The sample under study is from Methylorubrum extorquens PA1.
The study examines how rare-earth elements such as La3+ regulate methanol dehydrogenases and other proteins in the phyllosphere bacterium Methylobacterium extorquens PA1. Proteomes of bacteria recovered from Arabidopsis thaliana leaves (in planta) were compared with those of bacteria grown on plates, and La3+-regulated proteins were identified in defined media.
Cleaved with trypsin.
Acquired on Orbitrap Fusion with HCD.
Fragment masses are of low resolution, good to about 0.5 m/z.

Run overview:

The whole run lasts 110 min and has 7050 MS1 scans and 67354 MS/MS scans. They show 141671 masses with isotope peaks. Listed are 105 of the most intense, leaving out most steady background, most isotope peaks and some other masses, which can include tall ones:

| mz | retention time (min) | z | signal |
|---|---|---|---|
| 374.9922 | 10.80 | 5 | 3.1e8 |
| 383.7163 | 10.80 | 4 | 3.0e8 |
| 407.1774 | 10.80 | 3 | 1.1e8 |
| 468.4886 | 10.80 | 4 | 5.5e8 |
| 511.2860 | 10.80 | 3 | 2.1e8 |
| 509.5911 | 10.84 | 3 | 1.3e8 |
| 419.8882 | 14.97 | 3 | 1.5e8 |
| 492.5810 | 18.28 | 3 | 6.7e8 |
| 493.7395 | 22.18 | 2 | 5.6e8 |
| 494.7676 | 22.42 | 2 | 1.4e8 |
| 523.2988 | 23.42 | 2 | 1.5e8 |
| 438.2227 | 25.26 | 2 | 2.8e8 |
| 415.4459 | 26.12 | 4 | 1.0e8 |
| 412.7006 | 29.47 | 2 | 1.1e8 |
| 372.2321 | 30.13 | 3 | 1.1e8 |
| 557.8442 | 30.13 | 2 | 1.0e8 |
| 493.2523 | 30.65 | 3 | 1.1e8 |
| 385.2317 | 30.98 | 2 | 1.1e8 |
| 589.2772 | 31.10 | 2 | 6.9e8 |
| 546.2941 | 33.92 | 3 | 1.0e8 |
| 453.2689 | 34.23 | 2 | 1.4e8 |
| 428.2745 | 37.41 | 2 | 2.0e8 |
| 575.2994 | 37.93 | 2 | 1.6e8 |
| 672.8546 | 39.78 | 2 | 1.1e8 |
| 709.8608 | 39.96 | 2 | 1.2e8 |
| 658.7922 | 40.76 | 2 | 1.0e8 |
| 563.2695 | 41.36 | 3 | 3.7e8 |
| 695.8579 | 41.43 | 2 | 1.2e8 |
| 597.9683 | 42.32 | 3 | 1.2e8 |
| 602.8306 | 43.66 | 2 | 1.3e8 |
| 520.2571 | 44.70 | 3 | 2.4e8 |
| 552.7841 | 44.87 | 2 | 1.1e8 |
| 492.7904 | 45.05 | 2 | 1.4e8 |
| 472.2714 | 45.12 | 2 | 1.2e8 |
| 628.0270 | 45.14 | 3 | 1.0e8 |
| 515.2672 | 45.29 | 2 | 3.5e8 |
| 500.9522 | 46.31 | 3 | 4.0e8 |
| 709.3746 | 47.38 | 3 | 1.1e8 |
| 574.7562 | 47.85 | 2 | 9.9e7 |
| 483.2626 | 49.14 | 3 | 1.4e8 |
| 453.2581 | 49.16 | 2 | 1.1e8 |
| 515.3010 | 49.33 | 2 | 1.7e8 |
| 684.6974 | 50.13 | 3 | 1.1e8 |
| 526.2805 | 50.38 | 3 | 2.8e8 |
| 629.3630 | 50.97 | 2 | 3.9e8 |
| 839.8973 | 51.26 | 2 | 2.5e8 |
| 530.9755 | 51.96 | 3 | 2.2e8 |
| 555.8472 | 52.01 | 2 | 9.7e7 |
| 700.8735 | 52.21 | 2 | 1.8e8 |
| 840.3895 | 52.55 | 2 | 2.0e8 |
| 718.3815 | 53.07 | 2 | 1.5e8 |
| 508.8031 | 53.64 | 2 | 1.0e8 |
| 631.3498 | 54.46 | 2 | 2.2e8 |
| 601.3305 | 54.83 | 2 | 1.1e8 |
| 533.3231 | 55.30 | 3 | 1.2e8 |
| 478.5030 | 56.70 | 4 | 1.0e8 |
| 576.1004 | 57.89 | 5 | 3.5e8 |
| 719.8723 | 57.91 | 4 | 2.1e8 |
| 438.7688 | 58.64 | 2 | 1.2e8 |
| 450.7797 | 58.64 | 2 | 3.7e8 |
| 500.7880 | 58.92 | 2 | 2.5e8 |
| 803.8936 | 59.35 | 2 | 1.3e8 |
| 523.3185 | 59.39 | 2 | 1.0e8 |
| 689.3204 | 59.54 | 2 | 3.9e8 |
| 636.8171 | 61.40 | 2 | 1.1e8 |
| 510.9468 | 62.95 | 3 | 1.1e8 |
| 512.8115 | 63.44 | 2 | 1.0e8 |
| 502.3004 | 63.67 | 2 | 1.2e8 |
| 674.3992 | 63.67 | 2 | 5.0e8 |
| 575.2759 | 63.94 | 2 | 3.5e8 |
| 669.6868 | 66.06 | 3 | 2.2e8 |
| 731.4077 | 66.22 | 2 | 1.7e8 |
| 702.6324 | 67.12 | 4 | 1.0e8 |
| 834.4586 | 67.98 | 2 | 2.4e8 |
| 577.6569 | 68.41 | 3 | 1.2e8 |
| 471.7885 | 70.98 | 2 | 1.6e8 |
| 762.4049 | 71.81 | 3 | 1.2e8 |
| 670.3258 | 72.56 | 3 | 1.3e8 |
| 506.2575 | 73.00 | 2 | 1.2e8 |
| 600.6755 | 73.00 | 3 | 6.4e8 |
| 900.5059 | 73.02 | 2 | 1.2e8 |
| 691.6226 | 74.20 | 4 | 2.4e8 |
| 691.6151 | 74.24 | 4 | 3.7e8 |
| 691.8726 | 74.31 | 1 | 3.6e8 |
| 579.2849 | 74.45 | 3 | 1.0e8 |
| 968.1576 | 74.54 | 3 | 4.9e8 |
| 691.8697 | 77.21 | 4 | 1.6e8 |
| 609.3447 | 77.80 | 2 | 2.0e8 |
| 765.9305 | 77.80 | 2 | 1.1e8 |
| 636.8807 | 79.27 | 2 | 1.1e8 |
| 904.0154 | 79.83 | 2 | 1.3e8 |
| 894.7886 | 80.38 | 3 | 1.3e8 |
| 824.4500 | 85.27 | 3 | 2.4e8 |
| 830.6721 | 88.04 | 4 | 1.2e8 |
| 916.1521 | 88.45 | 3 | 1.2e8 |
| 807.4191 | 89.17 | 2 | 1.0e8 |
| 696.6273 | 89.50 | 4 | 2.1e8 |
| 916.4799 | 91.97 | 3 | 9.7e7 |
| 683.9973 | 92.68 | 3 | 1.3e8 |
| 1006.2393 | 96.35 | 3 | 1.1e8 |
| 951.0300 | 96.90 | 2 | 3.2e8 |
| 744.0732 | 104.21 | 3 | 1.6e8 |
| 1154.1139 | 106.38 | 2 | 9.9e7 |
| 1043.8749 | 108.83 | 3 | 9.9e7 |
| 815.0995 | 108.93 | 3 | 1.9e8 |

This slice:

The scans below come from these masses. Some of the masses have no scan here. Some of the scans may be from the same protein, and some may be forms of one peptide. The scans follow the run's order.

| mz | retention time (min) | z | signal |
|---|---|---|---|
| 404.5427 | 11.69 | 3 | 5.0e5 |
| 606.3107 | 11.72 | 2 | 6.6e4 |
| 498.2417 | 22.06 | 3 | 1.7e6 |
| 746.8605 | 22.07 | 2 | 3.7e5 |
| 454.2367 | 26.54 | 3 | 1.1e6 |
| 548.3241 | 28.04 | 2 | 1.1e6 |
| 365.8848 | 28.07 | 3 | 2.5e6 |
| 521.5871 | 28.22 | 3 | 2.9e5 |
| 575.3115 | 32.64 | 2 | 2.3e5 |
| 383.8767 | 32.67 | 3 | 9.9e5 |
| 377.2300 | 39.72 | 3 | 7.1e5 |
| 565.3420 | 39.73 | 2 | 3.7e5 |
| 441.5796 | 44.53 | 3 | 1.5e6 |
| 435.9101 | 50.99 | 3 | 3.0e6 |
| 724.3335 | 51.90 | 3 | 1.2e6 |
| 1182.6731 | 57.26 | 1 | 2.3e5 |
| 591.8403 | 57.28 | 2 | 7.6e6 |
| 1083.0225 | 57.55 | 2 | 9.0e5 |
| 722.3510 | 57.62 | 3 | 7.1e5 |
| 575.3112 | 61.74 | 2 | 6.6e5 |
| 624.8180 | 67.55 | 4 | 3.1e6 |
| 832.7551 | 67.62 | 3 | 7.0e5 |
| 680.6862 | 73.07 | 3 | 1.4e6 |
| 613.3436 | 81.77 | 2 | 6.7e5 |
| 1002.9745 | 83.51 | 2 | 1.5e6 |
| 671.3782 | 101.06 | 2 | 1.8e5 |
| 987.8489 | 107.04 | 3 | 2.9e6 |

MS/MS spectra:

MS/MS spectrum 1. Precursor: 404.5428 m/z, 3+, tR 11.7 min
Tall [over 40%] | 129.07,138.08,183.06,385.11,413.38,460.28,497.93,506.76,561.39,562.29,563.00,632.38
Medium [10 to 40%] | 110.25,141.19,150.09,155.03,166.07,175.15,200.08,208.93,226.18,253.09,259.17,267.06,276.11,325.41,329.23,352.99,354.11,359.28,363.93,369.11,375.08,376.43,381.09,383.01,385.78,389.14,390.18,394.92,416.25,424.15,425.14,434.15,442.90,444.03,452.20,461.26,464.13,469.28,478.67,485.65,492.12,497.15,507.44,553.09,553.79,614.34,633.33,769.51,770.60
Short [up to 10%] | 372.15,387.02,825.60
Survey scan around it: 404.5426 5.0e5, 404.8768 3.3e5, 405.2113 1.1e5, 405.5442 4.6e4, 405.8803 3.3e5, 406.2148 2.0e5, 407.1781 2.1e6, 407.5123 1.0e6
Hits:
* AQGADHATALTR | 0.99
Ions assigned:
m/z 110.25: imm H
m/z 175.15: y1
m/z 183.06: b2-NH3
m/z 200.08: b2
m/z 259.17: y2-NH3
m/z 276.11: y2
m/z 385.11: y7^2+
m/z 389.14: y3
m/z 425.14: b5-H2O
m/z 442.90: y8^2+
m/z 460.28: y4
m/z 461.26: y4 isotope
m/z 506.76: y10^2+
m/z 561.39: y5
m/z 632.38: y6
m/z 633.33: y6 isotope
m/z 769.51: y7
m/z 770.60: y7 isotope

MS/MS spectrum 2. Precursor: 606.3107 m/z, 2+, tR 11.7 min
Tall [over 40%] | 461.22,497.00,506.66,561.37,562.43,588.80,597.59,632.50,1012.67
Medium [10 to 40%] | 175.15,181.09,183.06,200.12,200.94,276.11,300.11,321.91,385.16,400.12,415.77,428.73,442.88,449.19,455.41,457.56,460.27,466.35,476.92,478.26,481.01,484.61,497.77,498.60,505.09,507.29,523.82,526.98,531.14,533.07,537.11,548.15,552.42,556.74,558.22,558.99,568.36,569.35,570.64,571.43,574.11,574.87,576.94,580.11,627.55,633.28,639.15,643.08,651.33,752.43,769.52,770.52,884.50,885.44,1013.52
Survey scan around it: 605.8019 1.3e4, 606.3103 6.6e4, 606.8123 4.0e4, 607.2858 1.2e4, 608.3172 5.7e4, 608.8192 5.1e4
The same neutral mass as scan 1, in a different charge state and at about the same time. Shared peaks include scan 1's y1, y2, y4, y5, y6, y7, y7^2+ and y10^2+.
Hits:
* AQGADHATALTR | 0.99
Ions assigned:
m/z 175.15: y1
m/z 183.06: b2-NH3
m/z 200.12: b2
m/z 276.11: y2
m/z 300.11: a4
m/z 385.16: y7^2+
m/z 460.27: y4
m/z 478.26: y9^2+
m/z 506.66: y10^2+
m/z 561.37: y5
m/z 580.11: b6
m/z 597.59: parent-H2O^2+
m/z 632.50: y6
m/z 651.33: b7
m/z 752.43: b8
m/z 769.52: y7
m/z 770.52: y7 isotope
m/z 884.50: y8
m/z 885.44: y8 isotope
m/z 1012.67: y10
m/z 1013.52: y10 isotope

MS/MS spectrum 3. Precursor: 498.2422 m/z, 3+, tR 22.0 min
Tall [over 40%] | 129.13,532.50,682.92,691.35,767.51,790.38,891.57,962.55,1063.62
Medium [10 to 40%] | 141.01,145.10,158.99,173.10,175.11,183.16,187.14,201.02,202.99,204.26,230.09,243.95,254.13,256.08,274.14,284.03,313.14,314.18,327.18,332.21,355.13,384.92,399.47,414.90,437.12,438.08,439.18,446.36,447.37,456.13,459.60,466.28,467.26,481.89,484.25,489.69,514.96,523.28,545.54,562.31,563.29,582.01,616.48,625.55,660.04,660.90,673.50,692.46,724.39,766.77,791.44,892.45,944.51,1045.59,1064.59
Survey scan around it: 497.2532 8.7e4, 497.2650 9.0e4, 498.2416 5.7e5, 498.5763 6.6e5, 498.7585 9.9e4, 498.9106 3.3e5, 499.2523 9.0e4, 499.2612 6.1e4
Hits:
* GADSVTATVEDDKGK | 0.99
Ions assigned:
m/z 129.13: b2
m/z 187.14: y2-NH3
m/z 204.26: y2
m/z 313.14: b4-H2O
m/z 332.21: y3
m/z 446.36: y8^2+
m/z 466.28: b10^2+
m/z 481.89: y9^2+
m/z 514.96: b11-H2O^2+
m/z 532.50: y10^2+
m/z 562.31: y5
m/z 582.01: y11^2+
m/z 616.48: y12-H2O^2+
m/z 625.55: y12^2+
m/z 682.92: y13^2+
m/z 691.35: y6
m/z 692.46: y6 isotope
m/z 790.38: y7
m/z 791.44: y7 isotope
m/z 891.57: y8
m/z 892.45: y8 isotope
m/z 944.51: y9-H2O
m/z 962.55: y9
m/z 1045.59: y10-H2O
m/z 1063.62: y10
m/z 1064.59: y10 isotope

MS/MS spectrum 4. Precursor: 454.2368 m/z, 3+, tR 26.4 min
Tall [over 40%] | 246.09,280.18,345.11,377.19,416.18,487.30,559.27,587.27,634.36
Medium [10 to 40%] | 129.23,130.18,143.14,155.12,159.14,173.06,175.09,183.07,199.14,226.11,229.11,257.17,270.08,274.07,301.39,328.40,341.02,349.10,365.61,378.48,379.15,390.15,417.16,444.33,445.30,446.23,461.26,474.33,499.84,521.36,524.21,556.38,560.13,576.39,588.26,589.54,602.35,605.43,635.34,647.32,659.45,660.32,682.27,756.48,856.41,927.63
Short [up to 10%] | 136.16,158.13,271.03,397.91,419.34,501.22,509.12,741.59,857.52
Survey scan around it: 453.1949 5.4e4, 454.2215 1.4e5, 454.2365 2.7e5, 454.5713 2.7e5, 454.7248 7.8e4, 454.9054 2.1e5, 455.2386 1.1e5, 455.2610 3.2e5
Hits:
* EAGHPLPGDAAAVR | 0.99
Ions assigned:
m/z 173.06: a2 or y3^2+
m/z 175.09: y1
m/z 183.07: b2-H2O
m/z 257.17: y2-NH3
m/z 274.07: y2
m/z 345.11: y3
m/z 377.19: b4-H2O
m/z 416.18: y4
m/z 417.16: y4 isotope
m/z 487.30: y5
m/z 509.12: b11^2+
m/z 587.27: b6-H2O
m/z 602.35: y6
m/z 605.43: b6
m/z 659.45: y7
m/z 660.32: y7 isotope
m/z 756.48: y8

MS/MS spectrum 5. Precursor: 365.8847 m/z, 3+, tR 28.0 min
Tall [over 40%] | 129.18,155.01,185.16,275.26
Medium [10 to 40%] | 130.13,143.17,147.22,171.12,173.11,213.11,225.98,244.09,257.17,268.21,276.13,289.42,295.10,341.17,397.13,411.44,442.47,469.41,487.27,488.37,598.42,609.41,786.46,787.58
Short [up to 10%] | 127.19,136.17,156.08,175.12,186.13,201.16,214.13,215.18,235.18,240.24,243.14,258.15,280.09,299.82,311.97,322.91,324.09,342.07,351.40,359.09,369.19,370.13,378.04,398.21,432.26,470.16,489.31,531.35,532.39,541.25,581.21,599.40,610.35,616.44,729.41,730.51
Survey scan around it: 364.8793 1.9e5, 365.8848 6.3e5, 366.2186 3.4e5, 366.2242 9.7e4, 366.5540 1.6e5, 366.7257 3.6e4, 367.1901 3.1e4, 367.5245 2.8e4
Hits:
* VLPGIEPDKK | 0.99
Ions assigned:
m/z 129.18: y1-H2O
m/z 147.22: y1
m/z 185.16: a2
m/z 213.11: b2
m/z 244.09: y6^3+ or y4^2+
m/z 275.26: y2
m/z 411.44: b8^2+
m/z 442.47: y8^2+
m/z 487.27: y4
m/z 609.41: b6
m/z 610.35: b6 isotope
m/z 616.44: y5
m/z 729.41: y6
m/z 786.46: y7
m/z 787.58: y7 isotope

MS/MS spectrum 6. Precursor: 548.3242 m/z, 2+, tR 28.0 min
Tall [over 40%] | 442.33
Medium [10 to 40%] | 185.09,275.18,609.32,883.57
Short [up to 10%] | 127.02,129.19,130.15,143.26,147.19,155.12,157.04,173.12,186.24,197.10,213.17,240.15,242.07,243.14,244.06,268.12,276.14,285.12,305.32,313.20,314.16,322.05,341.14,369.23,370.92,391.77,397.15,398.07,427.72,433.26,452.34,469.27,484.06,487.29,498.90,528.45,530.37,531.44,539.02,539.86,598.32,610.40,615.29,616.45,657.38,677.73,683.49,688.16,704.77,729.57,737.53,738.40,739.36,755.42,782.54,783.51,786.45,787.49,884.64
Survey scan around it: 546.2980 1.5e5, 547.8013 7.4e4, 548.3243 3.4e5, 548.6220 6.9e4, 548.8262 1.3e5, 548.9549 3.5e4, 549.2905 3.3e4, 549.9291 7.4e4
Same neutral mass as scan 5, at another charge and at about the same time. The peaks in common include that scan's b6, y1, y2, y4, y5, y6, y7 and y8^2+.
Hits:
* VLPGIEPDKK | 0.99
Ions assigned:
m/z 129.19: y1-H2O
m/z 147.19: y1
m/z 185.09: a2
m/z 213.17: b2
m/z 275.18: y2
m/z 442.33: y8^2+
m/z 487.29: y4
m/z 498.90: y9^2+
m/z 609.32: b6
m/z 610.40: b6 isotope
m/z 616.45: y5
m/z 729.57: y6
m/z 786.45: y7
m/z 787.49: y7 isotope
m/z 883.57: y8
m/z 884.64: y8 isotope

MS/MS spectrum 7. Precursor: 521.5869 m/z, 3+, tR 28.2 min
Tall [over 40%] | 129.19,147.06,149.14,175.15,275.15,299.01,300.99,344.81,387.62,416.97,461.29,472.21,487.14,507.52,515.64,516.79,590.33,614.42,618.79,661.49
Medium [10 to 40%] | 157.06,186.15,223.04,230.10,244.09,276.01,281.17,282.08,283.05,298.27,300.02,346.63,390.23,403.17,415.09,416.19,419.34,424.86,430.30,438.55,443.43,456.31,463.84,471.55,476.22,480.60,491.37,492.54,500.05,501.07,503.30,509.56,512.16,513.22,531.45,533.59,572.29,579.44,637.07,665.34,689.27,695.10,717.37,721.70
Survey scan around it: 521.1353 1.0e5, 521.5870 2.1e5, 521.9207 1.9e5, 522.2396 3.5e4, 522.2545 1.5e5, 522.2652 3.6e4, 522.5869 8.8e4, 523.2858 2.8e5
Hits: unknown

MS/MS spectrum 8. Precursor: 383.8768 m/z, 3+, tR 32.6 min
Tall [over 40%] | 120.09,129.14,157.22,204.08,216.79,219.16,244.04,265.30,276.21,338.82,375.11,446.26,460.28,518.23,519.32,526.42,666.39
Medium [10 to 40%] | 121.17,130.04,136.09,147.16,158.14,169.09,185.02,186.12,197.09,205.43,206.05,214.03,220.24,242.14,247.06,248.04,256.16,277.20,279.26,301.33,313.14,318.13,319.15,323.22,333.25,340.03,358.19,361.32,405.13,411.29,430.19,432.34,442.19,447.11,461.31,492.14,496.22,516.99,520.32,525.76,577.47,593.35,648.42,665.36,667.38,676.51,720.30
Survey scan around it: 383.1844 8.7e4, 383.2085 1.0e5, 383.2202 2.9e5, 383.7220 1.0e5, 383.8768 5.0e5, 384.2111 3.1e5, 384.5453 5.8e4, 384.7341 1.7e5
Hits:
* VGRFPFAGNGK | 0.99
Ions assigned:
m/z 120.09: imm F
m/z 129.14: a2 or y1-H2O
m/z 147.16: y1
m/z 157.22: b2 or b3^2+
m/z 186.12: y2-H2O
m/z 204.08: y2
m/z 279.26: b5^2+
m/z 313.14: b3
m/z 318.13: y3
m/z 358.19: y4-NH3
m/z 375.11: y4
m/z 442.19: b4-H2O
m/z 446.26: y5
m/z 447.11: y5 isotope
m/z 460.28: b4
m/z 461.31: b4 isotope
m/z 525.76: y10^2+
m/z 593.35: y6

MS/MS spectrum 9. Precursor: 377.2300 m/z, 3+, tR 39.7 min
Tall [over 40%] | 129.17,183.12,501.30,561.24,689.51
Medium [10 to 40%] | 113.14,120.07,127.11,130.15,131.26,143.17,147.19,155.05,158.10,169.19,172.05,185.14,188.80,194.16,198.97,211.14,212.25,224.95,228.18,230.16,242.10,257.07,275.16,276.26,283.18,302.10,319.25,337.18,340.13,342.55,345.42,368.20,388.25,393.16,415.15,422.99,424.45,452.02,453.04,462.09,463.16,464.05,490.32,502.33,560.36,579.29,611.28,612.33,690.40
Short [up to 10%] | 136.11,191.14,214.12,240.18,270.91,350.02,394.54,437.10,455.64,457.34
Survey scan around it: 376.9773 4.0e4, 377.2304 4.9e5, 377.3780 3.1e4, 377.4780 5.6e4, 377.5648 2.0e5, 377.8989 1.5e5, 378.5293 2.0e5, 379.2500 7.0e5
Hits:
* LNGGVGMLLKK | 0.99
Ions assigned:
m/z 129.17: y1-H2O
m/z 147.19: y1
m/z 228.18: b2
m/z 275.16: y2
m/z 345.42: y6^2+
m/z 388.25: y3
m/z 452.02: y9^2+
m/z 501.30: y4
m/z 502.33: y4 isotope
m/z 611.28: b7-H2O
m/z 689.51: y6

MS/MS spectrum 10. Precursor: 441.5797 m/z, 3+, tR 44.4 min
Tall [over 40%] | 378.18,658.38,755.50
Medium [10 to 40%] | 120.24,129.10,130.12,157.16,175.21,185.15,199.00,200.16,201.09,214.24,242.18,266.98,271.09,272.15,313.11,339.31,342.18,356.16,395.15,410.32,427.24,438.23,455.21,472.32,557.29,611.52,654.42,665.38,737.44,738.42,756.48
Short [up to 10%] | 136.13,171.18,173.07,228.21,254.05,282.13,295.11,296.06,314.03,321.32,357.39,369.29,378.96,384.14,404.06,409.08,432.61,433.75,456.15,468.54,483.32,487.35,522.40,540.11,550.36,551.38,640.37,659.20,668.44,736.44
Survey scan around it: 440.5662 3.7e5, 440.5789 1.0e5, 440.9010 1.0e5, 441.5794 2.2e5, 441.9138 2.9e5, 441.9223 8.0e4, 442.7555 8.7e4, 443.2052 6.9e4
Hits: unassigned

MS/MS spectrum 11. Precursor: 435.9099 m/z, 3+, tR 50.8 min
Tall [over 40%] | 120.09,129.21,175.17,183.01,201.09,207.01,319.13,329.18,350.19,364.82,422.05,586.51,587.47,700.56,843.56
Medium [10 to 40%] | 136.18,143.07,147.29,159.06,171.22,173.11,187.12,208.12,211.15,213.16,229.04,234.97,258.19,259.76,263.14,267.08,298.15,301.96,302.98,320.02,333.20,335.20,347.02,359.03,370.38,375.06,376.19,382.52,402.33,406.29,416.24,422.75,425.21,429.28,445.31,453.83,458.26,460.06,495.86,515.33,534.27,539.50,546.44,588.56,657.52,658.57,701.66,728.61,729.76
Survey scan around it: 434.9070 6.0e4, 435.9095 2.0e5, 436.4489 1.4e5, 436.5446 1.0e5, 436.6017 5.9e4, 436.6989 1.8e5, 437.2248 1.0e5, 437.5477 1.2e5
Hits:
* EVSFDAAAIVKR | 0.99
Ions assigned:
m/z 120.09: imm F
m/z 175.17: y1
m/z 201.09: a2
m/z 211.15: b2-H2O
m/z 298.15: b3-H2O
m/z 329.18: y6^2+
m/z 364.82: y7^2+
m/z 402.33: y3
m/z 445.31: b4-H2O
m/z 495.86: y9^2+
m/z 515.33: y4
m/z 539.50: y10^2+
m/z 586.51: y5
m/z 657.52: y6
m/z 728.61: y7
m/z 729.76: y7 isotope
m/z 843.56: y8

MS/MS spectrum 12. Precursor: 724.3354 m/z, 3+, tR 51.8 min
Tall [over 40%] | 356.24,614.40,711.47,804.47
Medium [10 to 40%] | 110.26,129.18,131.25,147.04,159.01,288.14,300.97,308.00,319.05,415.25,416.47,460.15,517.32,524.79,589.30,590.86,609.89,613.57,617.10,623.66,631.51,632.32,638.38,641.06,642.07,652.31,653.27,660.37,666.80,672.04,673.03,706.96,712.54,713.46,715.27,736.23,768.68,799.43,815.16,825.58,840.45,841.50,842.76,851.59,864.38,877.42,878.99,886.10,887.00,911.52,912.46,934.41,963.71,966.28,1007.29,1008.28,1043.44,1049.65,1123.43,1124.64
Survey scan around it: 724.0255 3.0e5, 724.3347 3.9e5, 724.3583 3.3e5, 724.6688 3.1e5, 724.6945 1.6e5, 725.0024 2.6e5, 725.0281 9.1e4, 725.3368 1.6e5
Hits:
* SAEIYHYMQHASDYGLSAK | 0.99
Ions assigned:
m/z 147.04: y1
m/z 159.01: b2
m/z 288.14: b3
m/z 524.79: y10^2+
m/z 638.38: y6
m/z 652.31: b17^3+
m/z 804.47: y14^2+
m/z 840.45: y8
m/z 841.50: y8 isotope
m/z 864.38: b7
m/z 877.42: b15^2+
m/z 886.10: y15^2+
m/z 911.52: y9
m/z 1007.29: y17^2+
m/z 1123.43: b9

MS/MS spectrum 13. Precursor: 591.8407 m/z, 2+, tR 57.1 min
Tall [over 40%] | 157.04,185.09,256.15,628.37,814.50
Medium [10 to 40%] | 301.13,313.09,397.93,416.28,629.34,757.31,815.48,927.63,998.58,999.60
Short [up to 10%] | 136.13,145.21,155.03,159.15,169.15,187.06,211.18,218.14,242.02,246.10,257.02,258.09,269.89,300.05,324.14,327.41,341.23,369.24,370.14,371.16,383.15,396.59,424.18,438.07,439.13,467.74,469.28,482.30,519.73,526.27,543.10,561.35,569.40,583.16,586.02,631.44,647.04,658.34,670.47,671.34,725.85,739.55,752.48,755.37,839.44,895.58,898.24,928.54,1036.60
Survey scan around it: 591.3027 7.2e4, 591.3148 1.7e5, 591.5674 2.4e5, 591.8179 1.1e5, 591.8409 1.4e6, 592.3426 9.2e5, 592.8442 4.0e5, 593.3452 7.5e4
Hits:
* AIALGEPDGLVK | 0.99
Ions assigned:
m/z 157.04: a2
m/z 185.09: b2
m/z 246.10: y2
m/z 256.15: b3
m/z 341.23: a4 or y3-H2O
m/z 369.24: b4
m/z 416.28: y4
m/z 628.37: y6
m/z 629.34: y6 isotope
m/z 757.31: y7
m/z 814.50: y8
m/z 815.48: y8 isotope
m/z 927.63: y9
m/z 928.54: y9 isotope
m/z 998.58: y10
m/z 1036.60: b11

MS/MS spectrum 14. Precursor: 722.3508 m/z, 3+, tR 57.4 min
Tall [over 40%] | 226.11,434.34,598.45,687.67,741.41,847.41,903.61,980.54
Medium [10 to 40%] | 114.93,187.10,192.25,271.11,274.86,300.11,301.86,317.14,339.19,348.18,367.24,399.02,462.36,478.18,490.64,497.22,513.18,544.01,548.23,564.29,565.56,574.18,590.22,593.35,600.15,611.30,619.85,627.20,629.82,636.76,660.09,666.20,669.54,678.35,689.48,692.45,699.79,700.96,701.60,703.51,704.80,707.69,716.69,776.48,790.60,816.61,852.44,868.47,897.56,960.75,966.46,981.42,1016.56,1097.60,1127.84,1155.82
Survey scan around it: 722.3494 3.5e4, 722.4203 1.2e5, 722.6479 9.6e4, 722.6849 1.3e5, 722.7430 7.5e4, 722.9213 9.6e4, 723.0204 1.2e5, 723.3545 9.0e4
Hits:
* IPGC(cam)TYC(cam)QPQIASVGVTEGK | 0.90
Ions assigned:
m/z 434.34: y4
m/z 593.35: y12^2+
m/z 660.09: b11^2+
m/z 689.48: y7
m/z 692.45: b6
m/z 716.69: parent-H2O^3+
m/z 776.48: y8
m/z 847.41: y9
m/z 852.44: b7
m/z 960.75: y10
m/z 980.54: b8
m/z 981.42: b8 isotope

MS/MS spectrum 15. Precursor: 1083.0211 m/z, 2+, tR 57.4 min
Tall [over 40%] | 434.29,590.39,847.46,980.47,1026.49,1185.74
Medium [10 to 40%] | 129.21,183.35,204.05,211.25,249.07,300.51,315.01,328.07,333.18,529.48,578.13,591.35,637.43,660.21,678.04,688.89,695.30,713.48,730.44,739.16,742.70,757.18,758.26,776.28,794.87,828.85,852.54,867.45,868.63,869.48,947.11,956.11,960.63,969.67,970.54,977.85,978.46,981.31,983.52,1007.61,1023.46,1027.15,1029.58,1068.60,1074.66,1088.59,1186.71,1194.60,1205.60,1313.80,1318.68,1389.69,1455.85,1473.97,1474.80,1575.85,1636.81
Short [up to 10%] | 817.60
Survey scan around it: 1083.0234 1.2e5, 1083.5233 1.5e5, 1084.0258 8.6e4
Same neutral mass as scan 14, at another charge and at about the same time. The peaks in common include that scan's b7, b8, y4, y8, y9 and y10.
Hits:
* IPGC(cam)TYC(cam)QPQIASVGVTEGK | 0.99
Ions assigned:
m/z 129.21: y1-H2O
m/z 183.35: a2
m/z 204.05: y2
m/z 211.25: b2
m/z 333.18: y3
m/z 434.29: y4
m/z 529.48: b5
m/z 590.39: y6
m/z 591.35: y6 isotope
m/z 776.28: y8
m/z 847.46: y9
m/z 852.54: b7
m/z 960.63: y10
m/z 980.47: b8
m/z 981.31: b8 isotope
m/z 1026.49: y19^2+
m/z 1088.59: y11
m/z 1185.74: y12
m/z 1186.71: y12 isotope
m/z 1205.60: b10
m/z 1313.80: y13
m/z 1318.68: b11
m/z 1389.69: b12
m/z 1455.85: y14-H2O
m/z 1473.97: y14
m/z 1474.80: y14 isotope
m/z 1575.85: b14
m/z 1636.81: y15

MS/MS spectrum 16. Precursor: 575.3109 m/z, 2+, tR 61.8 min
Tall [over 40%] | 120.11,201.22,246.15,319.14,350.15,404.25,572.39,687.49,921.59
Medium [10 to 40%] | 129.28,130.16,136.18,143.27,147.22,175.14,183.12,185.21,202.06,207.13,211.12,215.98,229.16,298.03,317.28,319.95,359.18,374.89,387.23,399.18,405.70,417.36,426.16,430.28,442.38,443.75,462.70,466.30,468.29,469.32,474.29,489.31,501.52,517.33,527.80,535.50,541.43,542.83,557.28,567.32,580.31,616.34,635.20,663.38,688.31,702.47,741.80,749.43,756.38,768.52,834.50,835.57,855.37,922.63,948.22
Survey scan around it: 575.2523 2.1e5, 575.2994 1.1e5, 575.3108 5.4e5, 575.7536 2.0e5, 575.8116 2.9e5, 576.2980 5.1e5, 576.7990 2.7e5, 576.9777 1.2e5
Against scan 11, the neutral mass is about 156.10 Da lighter. Shifted by that mass: scan 11's y3 to 246.15 (y2 here), y4 to 359.18 (y3 here), y5 to 430.28 (y4 here), y6 to 501.52 (y5 here), y7 to 572.39 (y6 here).
Hits:
* EVSFDAAAIVK | 0.99
Ions assigned:
m/z 120.11: imm F
m/z 147.22: y1
m/z 201.22: a2
m/z 211.12: b2-H2O
m/z 229.16: b2
m/z 246.15: y2
m/z 298.03: b3-H2O
m/z 359.18: y3
m/z 430.28: y4
m/z 501.52: y5
m/z 572.39: y6
m/z 687.49: y7
m/z 688.31: y7 isotope
m/z 834.50: y8
m/z 921.59: y9
m/z 922.63: y9 isotope

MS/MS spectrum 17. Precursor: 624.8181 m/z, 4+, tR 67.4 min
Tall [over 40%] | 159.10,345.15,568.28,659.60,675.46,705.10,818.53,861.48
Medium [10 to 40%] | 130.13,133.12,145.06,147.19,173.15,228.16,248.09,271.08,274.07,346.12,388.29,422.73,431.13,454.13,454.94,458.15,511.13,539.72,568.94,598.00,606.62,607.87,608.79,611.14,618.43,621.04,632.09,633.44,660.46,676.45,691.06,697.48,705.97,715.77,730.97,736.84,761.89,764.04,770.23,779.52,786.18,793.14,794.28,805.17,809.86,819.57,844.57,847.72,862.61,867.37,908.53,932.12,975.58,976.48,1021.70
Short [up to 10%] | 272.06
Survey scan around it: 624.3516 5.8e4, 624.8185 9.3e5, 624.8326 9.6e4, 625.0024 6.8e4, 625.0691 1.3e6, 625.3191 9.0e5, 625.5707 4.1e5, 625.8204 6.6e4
Hits:
* TAVVDREHLGGIC(cam)LNWGC(cam)IPTK | 0.99
Ions assigned:
m/z 130.13: y1-NH3
m/z 145.06: a2
m/z 147.19: y1
m/z 159.10: imm W
m/z 173.15: b2
m/z 248.09: y2
m/z 345.15: y3
m/z 454.94: b8^2+
m/z 568.28: b11^2+
m/z 618.43: y5
m/z 675.46: y6
m/z 676.45: y6 isotope
m/z 705.10: b13^2+
m/z 761.89: b14^2+
m/z 818.53: b15^2+
m/z 861.48: y7
m/z 862.61: y7 isotope
m/z 908.53: b8
m/z 975.58: y8
m/z 1021.70: b9

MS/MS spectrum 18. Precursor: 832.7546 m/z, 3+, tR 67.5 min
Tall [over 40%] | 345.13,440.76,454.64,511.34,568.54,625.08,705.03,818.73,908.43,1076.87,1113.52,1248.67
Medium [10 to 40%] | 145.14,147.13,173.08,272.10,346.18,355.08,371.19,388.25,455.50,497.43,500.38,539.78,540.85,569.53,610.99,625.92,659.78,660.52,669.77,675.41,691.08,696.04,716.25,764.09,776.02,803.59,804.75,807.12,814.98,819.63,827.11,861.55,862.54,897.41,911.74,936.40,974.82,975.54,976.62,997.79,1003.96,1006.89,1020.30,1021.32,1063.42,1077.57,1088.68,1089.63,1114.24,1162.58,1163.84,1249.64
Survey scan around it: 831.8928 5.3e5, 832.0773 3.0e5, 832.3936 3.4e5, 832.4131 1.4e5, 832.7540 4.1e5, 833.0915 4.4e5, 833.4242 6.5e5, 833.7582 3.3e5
The same neutral mass as scan 17, at another charge and at about the same time. The peaks in common include that scan's b11^2+, b13^2+, b15^2+, y1, y3, y6, y7 and y8.
Hits:
* TAVVDREHLGGIC(cam)LNWGC(cam)IPTK | 0.99
Ions assigned:
m/z 145.14: a2
m/z 147.13: y1
m/z 173.08: b2
m/z 272.10: b3
m/z 345.13: y3
m/z 371.19: b4
m/z 511.34: b9^2+
m/z 539.78: b10^2+
m/z 568.54: b11^2+
m/z 625.08: b12^2+
m/z 675.41: y6
m/z 696.04: b13-H2O^2+
m/z 705.03: b13^2+
m/z 818.73: b15^2+
m/z 827.11: parent-H2O^3+
m/z 861.55: y7
m/z 862.54: y7 isotope
m/z 908.43: b8
m/z 911.74: b16^2+
m/z 975.54: y8
m/z 976.62: y8 isotope
m/z 1020.30: b18^2+
m/z 1063.42: y18^2+
m/z 1076.87: b19^2+
m/z 1088.68: y9
m/z 1089.63: y9 isotope
m/z 1113.52: y19^2+
m/z 1162.58: y20^2+
m/z 1248.67: y10
m/z 1249.64: y10 isotope

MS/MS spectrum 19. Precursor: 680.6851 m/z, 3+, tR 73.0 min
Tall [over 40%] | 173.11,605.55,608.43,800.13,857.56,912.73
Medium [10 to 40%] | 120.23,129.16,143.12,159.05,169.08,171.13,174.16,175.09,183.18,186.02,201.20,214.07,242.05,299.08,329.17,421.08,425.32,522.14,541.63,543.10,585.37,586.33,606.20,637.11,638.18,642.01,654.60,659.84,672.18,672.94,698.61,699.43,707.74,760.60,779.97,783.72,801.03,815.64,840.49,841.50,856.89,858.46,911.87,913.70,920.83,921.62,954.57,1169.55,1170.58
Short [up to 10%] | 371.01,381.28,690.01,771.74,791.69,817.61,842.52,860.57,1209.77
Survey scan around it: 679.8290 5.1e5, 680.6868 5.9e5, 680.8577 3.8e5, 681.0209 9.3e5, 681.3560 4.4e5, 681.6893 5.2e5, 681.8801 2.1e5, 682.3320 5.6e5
Hits:
* TVQLGQMLSEIGKTESYR | 0.99
Ions assigned:
m/z 173.11: a2
m/z 183.18: b2-H2O
m/z 201.20: b2
m/z 329.17: b3
m/z 425.32: y3
m/z 585.37: y10^2+
m/z 642.01: y11^2+
m/z 707.74: y12^2+
m/z 771.74: y13^2+
m/z 800.13: y14^2+
m/z 840.49: y7
m/z 841.50: y7 isotope
m/z 856.89: y15^2+
m/z 920.83: y16^2+
m/z 1169.55: y10

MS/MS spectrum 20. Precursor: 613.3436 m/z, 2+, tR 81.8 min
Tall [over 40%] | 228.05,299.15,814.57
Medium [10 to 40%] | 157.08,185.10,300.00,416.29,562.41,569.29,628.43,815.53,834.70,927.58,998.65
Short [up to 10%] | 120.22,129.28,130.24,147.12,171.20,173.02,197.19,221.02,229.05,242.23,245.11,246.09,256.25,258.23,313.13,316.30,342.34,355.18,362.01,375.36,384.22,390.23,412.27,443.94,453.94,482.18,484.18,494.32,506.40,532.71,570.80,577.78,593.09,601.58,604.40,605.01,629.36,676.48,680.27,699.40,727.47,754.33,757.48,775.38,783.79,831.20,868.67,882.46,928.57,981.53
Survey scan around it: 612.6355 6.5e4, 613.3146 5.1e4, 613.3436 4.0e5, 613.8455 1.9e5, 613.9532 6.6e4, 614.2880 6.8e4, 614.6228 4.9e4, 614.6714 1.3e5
Relative to scan 13, the neutral mass is about 43.01 Da heavier. The peaks in common include that scan's y4, y6, y7, y8, y9 and y10. Moved by the same mass: scan 13's b2 to 228.05, b3 to 299.15, b4 to 412.27.
Hits:
* (carb)-AIALGEPDGLVK | 0.80
Ions assigned:
m/z 147.12: y1
m/z 228.05: b2
m/z 299.15: b3
m/z 342.34: y3-NH3
m/z 384.22: a4
m/z 412.27: b4
m/z 416.29: y4
m/z 604.40: parent-H2O^2+
m/z 628.43: y6
m/z 629.36: y6 isotope
m/z 757.48: y7
m/z 814.57: y8
m/z 815.53: y8 isotope
m/z 927.58: y9
m/z 928.57: y9 isotope
m/z 981.53: y10-NH3
m/z 998.65: y10

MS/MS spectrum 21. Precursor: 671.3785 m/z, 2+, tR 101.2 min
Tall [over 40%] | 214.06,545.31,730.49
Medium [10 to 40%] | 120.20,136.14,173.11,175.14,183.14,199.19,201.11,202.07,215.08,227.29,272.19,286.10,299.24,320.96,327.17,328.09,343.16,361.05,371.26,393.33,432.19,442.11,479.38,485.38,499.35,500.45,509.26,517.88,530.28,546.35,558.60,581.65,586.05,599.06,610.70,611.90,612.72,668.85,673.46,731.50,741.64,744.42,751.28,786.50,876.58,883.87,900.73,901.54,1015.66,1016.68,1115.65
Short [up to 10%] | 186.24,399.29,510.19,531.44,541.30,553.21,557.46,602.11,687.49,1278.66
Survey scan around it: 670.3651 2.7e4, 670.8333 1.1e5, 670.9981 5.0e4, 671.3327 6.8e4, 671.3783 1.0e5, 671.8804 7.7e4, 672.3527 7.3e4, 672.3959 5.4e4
Hits:
* (carb)-GLIDGLGQIASVR | 0.90
Ions assigned:
m/z 175.14: y1
m/z 186.24: a2
m/z 214.06: b2
m/z 299.24: a3
m/z 327.17: b3
m/z 343.16: y3-H2O
m/z 361.05: y3
m/z 432.19: y4
m/z 499.35: b5
m/z 500.45: b5 isotope
m/z 545.31: y5
m/z 546.35: y5 isotope
m/z 612.72: y12-H2O^2+ or b6
m/z 673.46: y6
m/z 730.49: y7
m/z 731.50: y7 isotope
m/z 900.73: y9
m/z 901.54: y9 isotope
m/z 1015.66: y10
m/z 1016.68: y10 isotope

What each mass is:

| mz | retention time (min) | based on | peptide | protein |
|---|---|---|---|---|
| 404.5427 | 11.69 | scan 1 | AQGADHATALTR | mxaH |
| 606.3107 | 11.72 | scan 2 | AQGADHATALTR | mxaH |
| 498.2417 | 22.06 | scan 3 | GADSVTATVEDDKGK | lpdA |
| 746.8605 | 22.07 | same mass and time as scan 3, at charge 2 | GADSVTATVEDDKGK | lpdA |
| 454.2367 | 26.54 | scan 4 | EAGHPLPGDAAAVR | mxaH |
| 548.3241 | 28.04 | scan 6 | VLPGIEPDKK | lpdA |
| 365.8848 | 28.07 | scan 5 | VLPGIEPDKK | lpdA |
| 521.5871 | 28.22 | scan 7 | unassigned | - |
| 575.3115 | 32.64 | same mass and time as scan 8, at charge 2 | VGRFPFAGNGK | lpdA |
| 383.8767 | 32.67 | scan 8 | VGRFPFAGNGK | lpdA |
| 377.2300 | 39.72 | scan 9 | LNGGVGMLLKK | lpdA |
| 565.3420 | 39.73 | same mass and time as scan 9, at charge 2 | LNGGVGMLLKK | lpdA |
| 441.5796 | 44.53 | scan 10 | unassigned | - |
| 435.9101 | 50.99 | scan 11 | EVSFDAAAIVKR | lpdA |
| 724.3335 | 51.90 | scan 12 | SAEIYHYMQHASDYGLSAK | lpdA |
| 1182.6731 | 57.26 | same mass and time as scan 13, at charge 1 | AIALGEPDGLVK | lpdA |
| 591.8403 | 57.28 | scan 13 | AIALGEPDGLVK | lpdA |
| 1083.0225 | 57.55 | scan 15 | IPGC(cam)TYC(cam)QPQIASVGVTEGK | lpdA |
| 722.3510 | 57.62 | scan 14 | IPGC(cam)TYC(cam)QPQIASVGVTEGK | lpdA |
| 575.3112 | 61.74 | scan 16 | EVSFDAAAIVK | lpdA |
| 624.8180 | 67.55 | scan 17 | TAVVDREHLGGIC(cam)LNWGC(cam)IPTK | lpdA |
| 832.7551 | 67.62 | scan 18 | TAVVDREHLGGIC(cam)LNWGC(cam)IPTK | lpdA |
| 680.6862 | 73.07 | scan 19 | TVQLGQMLSEIGKTESYR | mxaH |
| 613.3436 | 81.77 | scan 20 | (carb)-AIALGEPDGLVK (uncertain) | lpdA, if the peptide is right |
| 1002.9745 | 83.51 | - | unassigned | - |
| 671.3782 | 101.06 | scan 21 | (carb)-GLIDGLGQIASVR | mxaH |
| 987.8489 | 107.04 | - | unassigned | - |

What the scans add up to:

- Scans 1, 2, 4, 19 and 21: 4 peptides of MxaH (mxaH, O30797, Methylorubrum extorquens). These scans cover residues 68-81, 105-135 and 154-165 of its 195 residues.
- Scans 3, 5, 6, 8, 9, 11, 12, 13, 14, 15, 16, 17 and 18: 10 peptides of Dihydrolipoyl dehydrogenase (lpdA, A0A1S1PD85, Methylorubrum extorquens). These scans cover residues 30-51, 56-86, 94-104, 163-172, 257-271, 360-379 and 389-411 of its 479 residues. Scan 20 may belong here too.